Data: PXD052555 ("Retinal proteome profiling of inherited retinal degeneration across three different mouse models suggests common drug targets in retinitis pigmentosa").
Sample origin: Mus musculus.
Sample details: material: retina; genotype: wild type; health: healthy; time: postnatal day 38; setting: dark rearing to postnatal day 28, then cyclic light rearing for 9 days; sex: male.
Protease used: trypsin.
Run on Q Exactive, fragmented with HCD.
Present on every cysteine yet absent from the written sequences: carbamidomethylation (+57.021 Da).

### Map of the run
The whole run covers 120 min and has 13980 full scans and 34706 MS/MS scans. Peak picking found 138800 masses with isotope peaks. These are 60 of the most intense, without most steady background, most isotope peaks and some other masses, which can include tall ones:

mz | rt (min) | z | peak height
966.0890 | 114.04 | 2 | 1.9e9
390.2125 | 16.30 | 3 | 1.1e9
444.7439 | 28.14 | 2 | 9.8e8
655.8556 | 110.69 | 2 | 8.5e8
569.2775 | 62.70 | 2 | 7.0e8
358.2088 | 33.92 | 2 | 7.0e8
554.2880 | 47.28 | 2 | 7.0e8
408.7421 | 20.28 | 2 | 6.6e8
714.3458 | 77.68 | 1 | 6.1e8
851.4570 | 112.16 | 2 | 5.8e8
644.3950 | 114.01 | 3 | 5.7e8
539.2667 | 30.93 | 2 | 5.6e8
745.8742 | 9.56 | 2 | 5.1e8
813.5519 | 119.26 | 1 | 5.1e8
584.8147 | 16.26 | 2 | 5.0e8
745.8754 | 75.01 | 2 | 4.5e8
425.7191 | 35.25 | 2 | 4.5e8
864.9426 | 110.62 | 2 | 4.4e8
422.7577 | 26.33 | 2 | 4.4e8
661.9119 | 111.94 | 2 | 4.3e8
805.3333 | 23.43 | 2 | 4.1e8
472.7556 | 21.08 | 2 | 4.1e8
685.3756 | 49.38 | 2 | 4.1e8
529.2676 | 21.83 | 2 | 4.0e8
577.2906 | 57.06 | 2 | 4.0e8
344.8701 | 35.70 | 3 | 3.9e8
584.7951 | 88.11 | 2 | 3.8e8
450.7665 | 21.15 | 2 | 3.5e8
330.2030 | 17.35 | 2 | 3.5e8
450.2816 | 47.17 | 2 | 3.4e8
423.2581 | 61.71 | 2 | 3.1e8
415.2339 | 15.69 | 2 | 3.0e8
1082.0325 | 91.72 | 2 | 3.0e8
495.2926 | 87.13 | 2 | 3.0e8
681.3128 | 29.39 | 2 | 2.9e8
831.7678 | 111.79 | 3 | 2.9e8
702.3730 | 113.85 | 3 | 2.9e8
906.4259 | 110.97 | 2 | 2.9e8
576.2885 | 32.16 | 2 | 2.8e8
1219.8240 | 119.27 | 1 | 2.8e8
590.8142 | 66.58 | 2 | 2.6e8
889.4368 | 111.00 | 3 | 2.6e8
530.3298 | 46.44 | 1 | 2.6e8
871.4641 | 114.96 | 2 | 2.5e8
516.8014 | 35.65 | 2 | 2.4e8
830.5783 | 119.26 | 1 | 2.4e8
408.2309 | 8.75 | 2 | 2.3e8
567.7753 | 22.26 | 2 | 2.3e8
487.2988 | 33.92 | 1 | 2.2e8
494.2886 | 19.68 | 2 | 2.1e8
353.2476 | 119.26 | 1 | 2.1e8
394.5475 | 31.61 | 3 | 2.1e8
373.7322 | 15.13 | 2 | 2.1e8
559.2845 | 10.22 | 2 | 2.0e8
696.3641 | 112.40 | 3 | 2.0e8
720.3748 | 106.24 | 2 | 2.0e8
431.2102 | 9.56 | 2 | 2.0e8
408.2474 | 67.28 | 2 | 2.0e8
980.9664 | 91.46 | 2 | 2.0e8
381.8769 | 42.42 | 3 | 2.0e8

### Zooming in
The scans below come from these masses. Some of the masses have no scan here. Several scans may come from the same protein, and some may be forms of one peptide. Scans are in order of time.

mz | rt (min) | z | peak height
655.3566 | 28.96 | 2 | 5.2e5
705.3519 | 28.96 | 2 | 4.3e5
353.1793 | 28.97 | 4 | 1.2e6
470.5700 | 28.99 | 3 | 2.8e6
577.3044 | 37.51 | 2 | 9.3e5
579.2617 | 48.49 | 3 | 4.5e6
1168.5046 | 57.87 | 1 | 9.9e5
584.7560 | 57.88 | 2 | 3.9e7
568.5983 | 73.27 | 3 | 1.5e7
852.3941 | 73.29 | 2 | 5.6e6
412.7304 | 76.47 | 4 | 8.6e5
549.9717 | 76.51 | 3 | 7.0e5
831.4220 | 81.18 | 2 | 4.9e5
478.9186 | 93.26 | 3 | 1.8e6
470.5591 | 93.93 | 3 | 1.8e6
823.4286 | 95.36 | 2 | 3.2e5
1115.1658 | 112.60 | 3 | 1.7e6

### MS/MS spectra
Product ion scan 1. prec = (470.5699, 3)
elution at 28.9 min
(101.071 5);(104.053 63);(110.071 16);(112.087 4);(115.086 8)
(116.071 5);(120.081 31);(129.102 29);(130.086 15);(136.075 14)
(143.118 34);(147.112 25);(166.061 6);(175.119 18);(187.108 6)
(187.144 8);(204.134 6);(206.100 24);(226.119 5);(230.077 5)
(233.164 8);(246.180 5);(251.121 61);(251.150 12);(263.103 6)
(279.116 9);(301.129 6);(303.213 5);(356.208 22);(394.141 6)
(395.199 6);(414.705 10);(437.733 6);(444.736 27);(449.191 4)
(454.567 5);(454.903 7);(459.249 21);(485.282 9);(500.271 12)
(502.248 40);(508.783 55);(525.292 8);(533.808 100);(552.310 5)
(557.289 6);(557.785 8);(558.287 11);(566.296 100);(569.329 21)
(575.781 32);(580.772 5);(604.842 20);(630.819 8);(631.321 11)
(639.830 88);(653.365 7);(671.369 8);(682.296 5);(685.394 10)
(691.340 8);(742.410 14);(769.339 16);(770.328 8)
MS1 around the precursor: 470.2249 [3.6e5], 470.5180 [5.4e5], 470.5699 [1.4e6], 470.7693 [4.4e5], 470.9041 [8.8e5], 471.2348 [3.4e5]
Fragment assignments:
  147.112 y1
  303.213 y2
  459.249 y8^2
  508.783 y9^2
  566.296 y10^2
  639.830 y11^2
  279.116 b2
  394.141 b3
  129.102 y1-18
  130.086 y1-17
  500.271 y9-17^2
  557.289 y10-18^2
  557.785 y10-17^2
  630.819 y11-18^2
  631.321 y11-17^2
  251.121 a2
  263.103 internal-FD
  101.071 imm. Q
  104.053 imm. M
  112.087 imm. R-17
  120.081 imm. F
Best candidate: MFDVGGQRSERK (very strong)
From: Guanine nucleotide-binding protein G(t) subunit alpha-1 (Gnat1, P20612) (or a close relative)

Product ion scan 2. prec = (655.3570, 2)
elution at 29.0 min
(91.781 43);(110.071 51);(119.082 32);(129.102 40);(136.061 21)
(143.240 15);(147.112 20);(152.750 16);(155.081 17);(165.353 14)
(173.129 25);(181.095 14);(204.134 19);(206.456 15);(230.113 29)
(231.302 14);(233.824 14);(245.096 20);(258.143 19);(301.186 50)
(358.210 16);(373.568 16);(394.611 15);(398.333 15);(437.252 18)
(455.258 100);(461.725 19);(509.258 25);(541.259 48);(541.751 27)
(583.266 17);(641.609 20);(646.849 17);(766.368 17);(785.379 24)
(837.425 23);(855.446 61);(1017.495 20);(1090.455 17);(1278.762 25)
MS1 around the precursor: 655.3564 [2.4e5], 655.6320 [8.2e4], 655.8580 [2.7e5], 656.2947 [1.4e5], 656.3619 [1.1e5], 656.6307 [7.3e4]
Fragment assignments:
  147.112 y1
  204.134 y2
  301.186 y3
  358.210 y4
  455.258 y5
  855.446 b7
  129.102 y1-18
  837.425 b7-18
  646.849 precursor-17^2
Best candidate: RQVCPLTPGPGK (strong)
From: Phospholipid transfer protein C2CD2L (C2cd2l, Q80X80)

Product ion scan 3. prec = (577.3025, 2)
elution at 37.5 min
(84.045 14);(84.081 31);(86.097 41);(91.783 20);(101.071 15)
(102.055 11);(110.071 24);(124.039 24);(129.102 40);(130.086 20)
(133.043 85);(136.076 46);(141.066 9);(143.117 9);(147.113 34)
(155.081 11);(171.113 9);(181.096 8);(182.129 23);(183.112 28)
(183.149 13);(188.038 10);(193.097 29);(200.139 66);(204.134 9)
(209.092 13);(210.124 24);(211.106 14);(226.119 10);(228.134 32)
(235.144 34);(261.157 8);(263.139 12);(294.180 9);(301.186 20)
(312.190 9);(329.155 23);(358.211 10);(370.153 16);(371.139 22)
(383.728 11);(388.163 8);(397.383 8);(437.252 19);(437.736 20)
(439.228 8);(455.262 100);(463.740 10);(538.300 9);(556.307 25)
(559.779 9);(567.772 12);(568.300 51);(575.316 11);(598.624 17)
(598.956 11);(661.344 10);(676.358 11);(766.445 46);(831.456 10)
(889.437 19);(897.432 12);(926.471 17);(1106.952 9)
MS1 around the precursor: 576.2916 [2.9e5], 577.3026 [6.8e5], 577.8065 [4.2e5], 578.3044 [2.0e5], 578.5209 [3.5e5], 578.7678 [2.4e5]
Relative to scan 2, this peptide measures about 156.11 Da lighter. Shared peaks include scan 2's y1, y2, y3, y4 and y5.
Fragment assignments:
  147.113 y1
  204.134 y2
  301.186 y3
  358.211 y4
  455.262 y5
  556.307 y6
  766.445 y8
  383.728 y8^2
  926.471 y9
  463.740 y9^2
  228.134 b2
  388.163 b3
  129.102 y1-18
  130.086 y1-17
  538.300 y6-18
  210.124 b2-18
  211.106 b2-17
  370.153 b3-18
  371.139 b3-17
  101.071 a1
  200.139 a2
  568.300 precursor-18^2
  155.081 internal-PG
  294.180 internal-PLT-18
  312.190 internal-PLT
  84.045 imm. Q-17
  84.081 imm. K-17
  86.097 imm. L/I
  133.043 imm. C(cam)
Best candidate: QVCPLTPGPGK (strong)
From: Phospholipid transfer protein C2CD2L (C2cd2l, Q80X80)

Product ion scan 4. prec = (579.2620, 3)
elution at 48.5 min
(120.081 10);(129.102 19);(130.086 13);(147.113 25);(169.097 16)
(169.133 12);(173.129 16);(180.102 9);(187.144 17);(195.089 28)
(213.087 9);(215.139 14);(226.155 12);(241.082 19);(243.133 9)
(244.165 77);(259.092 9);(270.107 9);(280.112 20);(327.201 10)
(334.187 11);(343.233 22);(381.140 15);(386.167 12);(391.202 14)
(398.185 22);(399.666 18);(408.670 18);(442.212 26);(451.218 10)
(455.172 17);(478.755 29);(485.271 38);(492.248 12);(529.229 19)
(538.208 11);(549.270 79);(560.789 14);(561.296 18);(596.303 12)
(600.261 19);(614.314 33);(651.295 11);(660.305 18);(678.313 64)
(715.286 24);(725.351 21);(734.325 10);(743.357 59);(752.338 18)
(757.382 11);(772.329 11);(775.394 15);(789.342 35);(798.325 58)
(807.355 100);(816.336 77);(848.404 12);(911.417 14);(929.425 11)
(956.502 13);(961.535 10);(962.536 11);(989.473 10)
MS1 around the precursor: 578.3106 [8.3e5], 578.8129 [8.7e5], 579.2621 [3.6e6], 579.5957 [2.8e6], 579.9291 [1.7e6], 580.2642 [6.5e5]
Fragment assignments:
  147.113 y1
  244.165 y2
  391.202 y3
  492.248 y4
  549.270 y5
  678.313 y6
  807.355 y7
  398.185 b3
  529.229 b4
  600.261 b5
  715.286 b6
  816.336 b7
  408.670 b7^2
  929.425 b8
  129.102 y1-18
  130.086 y1-17
  226.155 y2-18
  327.201 y3-64
  485.271 y5-64
  614.314 y6-64
  660.305 y6-18
  743.357 y7-64
  789.342 y7-18
  334.187 b3-64
  651.295 b6-64
  752.338 b7-64
  798.325 b7-18
  399.666 b7-18^2
  911.417 b8-18
  187.144 internal-TI-28
  215.139 internal-TI
  241.082 internal-EE-18
  243.133 internal-IE
  259.092 internal-EE
  455.172 internal-HMAD
Best candidate: LM(ox)HMADTIEEGTM(ox)PK (strong) / LMHM(ox)ADTIEEGTM(ox)PK (very weak)
From: Guanine nucleotide-binding protein G(t) subunit alpha-1 (Gnat1, P20612)

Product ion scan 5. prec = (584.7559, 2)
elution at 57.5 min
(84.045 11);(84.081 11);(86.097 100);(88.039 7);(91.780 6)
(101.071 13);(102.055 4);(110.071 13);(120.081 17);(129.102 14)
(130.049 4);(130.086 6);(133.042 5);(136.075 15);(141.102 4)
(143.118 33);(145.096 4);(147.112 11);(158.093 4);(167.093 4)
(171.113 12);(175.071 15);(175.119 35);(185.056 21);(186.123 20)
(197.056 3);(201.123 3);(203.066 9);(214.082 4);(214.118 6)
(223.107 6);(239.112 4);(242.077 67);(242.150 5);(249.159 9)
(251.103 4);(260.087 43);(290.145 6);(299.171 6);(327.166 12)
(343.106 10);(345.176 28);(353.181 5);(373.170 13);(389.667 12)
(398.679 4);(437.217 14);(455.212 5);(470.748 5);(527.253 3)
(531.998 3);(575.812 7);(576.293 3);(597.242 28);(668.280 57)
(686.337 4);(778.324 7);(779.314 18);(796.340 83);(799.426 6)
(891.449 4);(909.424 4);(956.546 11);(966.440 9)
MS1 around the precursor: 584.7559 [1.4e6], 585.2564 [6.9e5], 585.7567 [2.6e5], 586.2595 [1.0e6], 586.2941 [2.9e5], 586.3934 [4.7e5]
Fragment assignments:
  175.119 y1
  290.145 y2
  437.217 y3
  597.242 y4
  668.280 y5
  796.340 y6
  398.679 y6^2
  909.424 y7
  455.212 y7^2
  966.440 y8
  203.066 b2
  260.087 b3
  373.170 b4
  158.093 y1-17
  778.324 y6-18
  779.314 y6-17
  389.667 y6-18^2
  185.056 b2-18
  242.077 b3-18
  88.039 a1
  175.071 a2
  345.176 a4
  143.118 internal-GI-28
  171.113 internal-GI
  242.150 internal-IQ
  299.171 internal-GIQ
  84.045 imm. Q-17
  86.097 imm. L/I
  101.071 imm. Q
  120.081 imm. F
  133.042 imm. C(cam)
Best candidate: DSGIQACFDR (very strong)
From: Guanine nucleotide-binding protein G(t) subunit alpha-1 (Gnat1, P20612)

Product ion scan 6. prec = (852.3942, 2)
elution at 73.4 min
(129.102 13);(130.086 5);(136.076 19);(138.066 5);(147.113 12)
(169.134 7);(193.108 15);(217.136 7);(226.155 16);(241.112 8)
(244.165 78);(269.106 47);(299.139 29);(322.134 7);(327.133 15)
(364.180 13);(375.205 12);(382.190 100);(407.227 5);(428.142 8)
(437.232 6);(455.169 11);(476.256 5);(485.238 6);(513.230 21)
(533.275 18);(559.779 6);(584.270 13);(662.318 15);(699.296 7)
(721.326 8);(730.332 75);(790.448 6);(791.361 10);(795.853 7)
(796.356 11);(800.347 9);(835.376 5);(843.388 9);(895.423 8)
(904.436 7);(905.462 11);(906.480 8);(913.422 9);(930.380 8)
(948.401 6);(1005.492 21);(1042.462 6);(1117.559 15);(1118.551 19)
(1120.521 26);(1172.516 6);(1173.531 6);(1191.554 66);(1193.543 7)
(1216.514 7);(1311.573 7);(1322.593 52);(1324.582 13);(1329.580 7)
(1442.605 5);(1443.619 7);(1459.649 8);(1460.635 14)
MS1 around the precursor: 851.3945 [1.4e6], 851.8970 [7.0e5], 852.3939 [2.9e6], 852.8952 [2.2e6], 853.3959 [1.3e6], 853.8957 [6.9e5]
Fragment assignments:
  147.113 y1
  244.165 y2
  375.205 y3
  476.256 y4
  533.275 y5
  662.318 y6
  791.361 y7
  904.436 y8
  1005.492 y9
  1120.521 y10
  1191.554 y11
  1322.593 y12
  1459.649 y13
  730.332 y13^2
  795.853 y14^2
  382.190 b3
  513.230 b4
  584.270 b5
  699.296 b6
  800.347 b7
  913.422 b8
  1042.462 b9
  1329.580 b12
  1460.635 b13
  129.102 y1-18
  130.086 y1-17
  226.155 y2-18
  1173.531 y11-18
  721.326 y13-18^2
  364.180 b3-18
  895.423 b8-18
  1311.573 b12-18
  1442.605 b13-18
  217.136 a2
  485.238 a4
  843.388 precursor-18^2
  241.112 internal-MH-28
  269.106 internal-MH
  455.169 internal-HMAD
  796.356 y14^2+i
  1443.619 b13-18+i
Best candidate: LMHMADTIEEGTMPK (very strong)
From: Guanine nucleotide-binding protein G(t) subunit alpha-1 (Gnat1, P20612)

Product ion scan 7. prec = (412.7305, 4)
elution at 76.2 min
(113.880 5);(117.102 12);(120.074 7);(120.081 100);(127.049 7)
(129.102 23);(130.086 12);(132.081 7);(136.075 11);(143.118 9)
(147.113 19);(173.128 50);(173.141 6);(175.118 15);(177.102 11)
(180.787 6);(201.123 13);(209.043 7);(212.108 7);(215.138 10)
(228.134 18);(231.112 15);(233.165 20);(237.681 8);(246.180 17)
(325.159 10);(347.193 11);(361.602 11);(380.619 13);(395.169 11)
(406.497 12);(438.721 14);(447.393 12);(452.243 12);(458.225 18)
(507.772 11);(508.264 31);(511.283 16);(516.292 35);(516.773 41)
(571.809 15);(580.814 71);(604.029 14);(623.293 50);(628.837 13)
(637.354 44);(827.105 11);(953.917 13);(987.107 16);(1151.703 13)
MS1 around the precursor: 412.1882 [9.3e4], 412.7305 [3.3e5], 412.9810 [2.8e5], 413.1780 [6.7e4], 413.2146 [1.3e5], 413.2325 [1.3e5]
Fragment assignments:
  147.113 y1
  246.180 y2
  516.292 y8^2
  580.814 y9^2
  637.354 y10^2
  228.134 b2
  129.102 y1-18
  130.086 y1-17
  571.809 y9-18^2
  628.837 y10-17^2
  120.081 imm. F
Best candidate: VQFLELNMRRDVK (very strong)
From: Guanine nucleotide-binding protein G(t) subunit alpha-1 (Gnat1, P20612)

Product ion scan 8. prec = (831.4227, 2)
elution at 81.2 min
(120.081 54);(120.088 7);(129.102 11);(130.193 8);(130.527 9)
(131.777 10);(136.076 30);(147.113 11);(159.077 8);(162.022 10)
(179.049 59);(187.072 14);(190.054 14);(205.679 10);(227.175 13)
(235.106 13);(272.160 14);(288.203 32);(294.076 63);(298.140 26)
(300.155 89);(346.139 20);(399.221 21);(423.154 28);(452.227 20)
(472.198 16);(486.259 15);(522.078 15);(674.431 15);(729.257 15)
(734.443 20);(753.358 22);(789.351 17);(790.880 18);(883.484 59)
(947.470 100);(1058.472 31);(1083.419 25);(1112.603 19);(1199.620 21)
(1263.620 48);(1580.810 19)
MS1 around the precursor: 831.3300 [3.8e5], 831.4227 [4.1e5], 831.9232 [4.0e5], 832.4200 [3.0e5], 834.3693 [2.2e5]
Fragment assignments:
  288.203 y2
  947.470 y8
  1263.620 y11
  187.072 b2
  300.155 b3
  399.221 b4
  486.259 b5
  883.484 y8-64
  1199.620 y11-64
  159.077 a2
  272.160 a3
Best candidate: DAIVSTQPAMM(ox)VNLR (weak) / DAIVSTQPAM(ox)MVNLR (weak)
From: Phospholipid transfer protein C2CD2L (C2cd2l, Q80X80)

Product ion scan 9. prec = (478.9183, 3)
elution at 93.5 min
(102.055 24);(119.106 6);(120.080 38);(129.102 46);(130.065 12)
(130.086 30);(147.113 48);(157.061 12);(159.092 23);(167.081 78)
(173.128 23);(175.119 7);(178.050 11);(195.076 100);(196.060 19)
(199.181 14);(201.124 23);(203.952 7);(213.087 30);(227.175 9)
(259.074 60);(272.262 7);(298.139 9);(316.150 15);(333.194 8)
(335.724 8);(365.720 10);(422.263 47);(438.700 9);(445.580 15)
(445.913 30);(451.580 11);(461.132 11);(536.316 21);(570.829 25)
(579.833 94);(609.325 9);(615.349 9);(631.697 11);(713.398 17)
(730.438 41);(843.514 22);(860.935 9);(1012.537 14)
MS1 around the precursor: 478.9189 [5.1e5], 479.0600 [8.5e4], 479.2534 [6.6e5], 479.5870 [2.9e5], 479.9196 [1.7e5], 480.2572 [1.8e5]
Fragment assignments:
  147.113 y1
  333.194 y2
  730.438 y5
  365.720 y5^2
  843.514 y6
  422.263 y6^2
  536.316 y8^2
  579.833 y9^2
  129.102 y1-18
  130.086 y1-17
  713.398 y5-17
  570.829 y9-18^2
  213.087 b2-64
  259.074 b2-18
  461.132 b4-18
  102.055 a1
  199.181 internal-II-28
  227.175 internal-II
  298.139 internal-SDI-18
  316.150 internal-SDI
  159.092 imm. W
Best candidate: EM(ox)SDIIQRLWK (very strong)
From: Guanine nucleotide-binding protein G(t) subunit alpha-1 (Gnat1, P20612)

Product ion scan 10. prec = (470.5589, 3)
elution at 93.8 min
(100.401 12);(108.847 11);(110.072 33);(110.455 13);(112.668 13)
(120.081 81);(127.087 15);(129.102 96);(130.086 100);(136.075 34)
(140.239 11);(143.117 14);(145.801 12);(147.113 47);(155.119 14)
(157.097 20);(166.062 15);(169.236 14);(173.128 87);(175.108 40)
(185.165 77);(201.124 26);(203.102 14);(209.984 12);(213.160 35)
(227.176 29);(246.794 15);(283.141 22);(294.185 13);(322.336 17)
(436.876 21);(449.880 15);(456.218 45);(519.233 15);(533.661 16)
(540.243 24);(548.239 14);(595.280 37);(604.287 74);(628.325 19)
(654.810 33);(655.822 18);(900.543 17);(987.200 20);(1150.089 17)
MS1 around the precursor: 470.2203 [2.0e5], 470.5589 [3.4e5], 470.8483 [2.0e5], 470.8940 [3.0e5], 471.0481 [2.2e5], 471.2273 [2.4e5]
Fragment assignments:
  147.113 y1
  519.233 y8^2
  604.287 y10^2
  654.810 y11^2
  436.876 y11^3
  203.102 b2
  129.102 y1-18
  130.086 y1-17
  595.280 y10-18^2
  175.108 a2
  120.081 imm. F
Best candidate: TTGIIETQFSFK with a calcium ion in place of two protons (+37.947 Da) (unlocalised) (weak)
From: Guanine nucleotide-binding protein G(t) subunit alpha-1 (Gnat1, P20612) (or a close relative), if the peptide is right

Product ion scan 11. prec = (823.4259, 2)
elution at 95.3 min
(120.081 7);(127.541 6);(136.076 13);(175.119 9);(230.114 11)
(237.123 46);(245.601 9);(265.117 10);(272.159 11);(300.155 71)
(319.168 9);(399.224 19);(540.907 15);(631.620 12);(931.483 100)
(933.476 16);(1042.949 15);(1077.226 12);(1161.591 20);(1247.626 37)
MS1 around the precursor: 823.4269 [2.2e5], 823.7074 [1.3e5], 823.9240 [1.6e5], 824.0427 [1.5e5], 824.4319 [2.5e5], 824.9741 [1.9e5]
Fragment assignments:
  175.119 y1
  931.483 y8
  1247.626 y11
  300.155 b3
  399.224 b4
  272.159 a3
  230.114 internal-TQ
Best candidate: DAIVSTQPAMMVNLR (strong)
From: Phospholipid transfer protein C2CD2L (C2cd2l, Q80X80)

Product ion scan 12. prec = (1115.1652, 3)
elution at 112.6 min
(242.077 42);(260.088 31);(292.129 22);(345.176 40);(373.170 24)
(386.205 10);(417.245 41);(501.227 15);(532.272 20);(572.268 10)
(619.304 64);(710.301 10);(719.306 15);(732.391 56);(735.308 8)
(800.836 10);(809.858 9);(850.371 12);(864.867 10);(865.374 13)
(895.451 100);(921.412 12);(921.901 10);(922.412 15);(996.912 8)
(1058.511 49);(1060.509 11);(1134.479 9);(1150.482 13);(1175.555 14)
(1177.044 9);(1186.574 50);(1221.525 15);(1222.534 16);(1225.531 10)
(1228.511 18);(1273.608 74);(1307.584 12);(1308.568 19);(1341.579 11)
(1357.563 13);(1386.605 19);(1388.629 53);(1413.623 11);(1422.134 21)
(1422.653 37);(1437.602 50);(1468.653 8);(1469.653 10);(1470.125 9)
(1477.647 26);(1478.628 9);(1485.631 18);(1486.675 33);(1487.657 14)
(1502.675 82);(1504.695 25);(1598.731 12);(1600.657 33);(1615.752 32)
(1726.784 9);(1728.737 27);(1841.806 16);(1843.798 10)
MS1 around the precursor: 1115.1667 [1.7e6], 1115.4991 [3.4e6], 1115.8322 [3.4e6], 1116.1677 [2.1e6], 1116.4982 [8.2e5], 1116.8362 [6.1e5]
Fragment assignments:
  417.245 y3
  532.272 y4
  619.304 y5
  732.391 y6
  895.451 y7
  1058.511 y8
  1186.574 y10
  1273.608 y11
  1388.629 y12
  1502.675 y13
  1615.752 y14
  1175.555 y20^2
  1386.605 y23^2
  1422.134 y24^2
  260.088 b3
  373.170 b4
  501.227 b5
  572.268 b6
  1150.482 b10
  1221.525 b11
  1308.568 b12
  1437.602 b13
  719.306 b13^2
  1600.657 b14
  800.836 b14^2
  1728.737 b15
  864.867 b15^2
  1841.806 b16
  921.412 b16^2
  1485.631 y13-17
  1598.731 y14-17
  1726.784 y15-17
  1413.623 y24-17^2
  1477.647 y25-17^2
  242.077 b3-18
  710.301 b13-18^2
  1134.479 b21-18^2
  345.176 a4
  292.129 internal-YQ
  386.205 internal-SGIQ
  865.374 b15^2+i
  1222.534 b11+i
Best candidate: DSGIQACFDRASEYQLNDSAGYYLSDLER (very strong)
From: Guanine nucleotide-binding protein G(t) subunit alpha-1 (Gnat1, P20612)

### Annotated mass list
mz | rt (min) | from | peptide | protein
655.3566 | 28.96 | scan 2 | RQVCPLTPGPGK | C2cd2l
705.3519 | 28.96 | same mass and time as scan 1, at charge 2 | MFDVGGQRSERK | Gnat1 (or a close relative)
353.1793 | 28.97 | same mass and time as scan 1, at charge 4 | MFDVGGQRSERK | Gnat1 (or a close relative)
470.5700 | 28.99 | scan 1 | MFDVGGQRSERK | Gnat1 (or a close relative)
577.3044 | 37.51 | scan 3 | QVCPLTPGPGK | C2cd2l
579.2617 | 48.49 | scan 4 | LM(ox)HMADTIEEGTM(ox)PK (site uncertain) | Gnat1
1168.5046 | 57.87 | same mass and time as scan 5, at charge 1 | DSGIQACFDR | Gnat1
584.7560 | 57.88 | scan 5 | DSGIQACFDR | Gnat1
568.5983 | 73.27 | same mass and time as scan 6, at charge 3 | LMHMADTIEEGTMPK | Gnat1
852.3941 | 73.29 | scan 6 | LMHMADTIEEGTMPK | Gnat1
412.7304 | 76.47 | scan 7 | VQFLELNMRRDVK | Gnat1
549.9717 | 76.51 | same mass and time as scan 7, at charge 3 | VQFLELNMRRDVK | Gnat1
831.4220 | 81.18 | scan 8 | DAIVSTQPAMM(ox)VNLR (site uncertain) | C2cd2l
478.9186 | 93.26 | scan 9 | EM(ox)SDIIQRLWK | Gnat1
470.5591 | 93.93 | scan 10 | TTGIIETQFSFK with a calcium ion in place of two protons (+37.947 Da) (unlocalised) (only a guess) | Gnat1 (or a close relative), if the peptide is right
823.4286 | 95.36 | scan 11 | DAIVSTQPAMMVNLR | C2cd2l
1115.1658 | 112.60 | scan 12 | DSGIQACFDRASEYQLNDSAGYYLSDLER | Gnat1

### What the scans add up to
- Scans 1, 4, 5, 6, 7, 9 and 12: 6 peptides of Guanine nucleotide-binding protein G(t) subunit alpha-1 (Gnat1, P20612). These scans cover residues 103-157, 194-205 and 301-313 of its 350 residues. 1 of the peptides could also come from a close relative. Scan 10 may belong here too.
- Scans 2, 3, 8 and 11: 3 peptides of Phospholipid transfer protein C2CD2L (C2cd2l, Q80X80). These scans cover residues 244-258 and 382-393 of its 706 residues.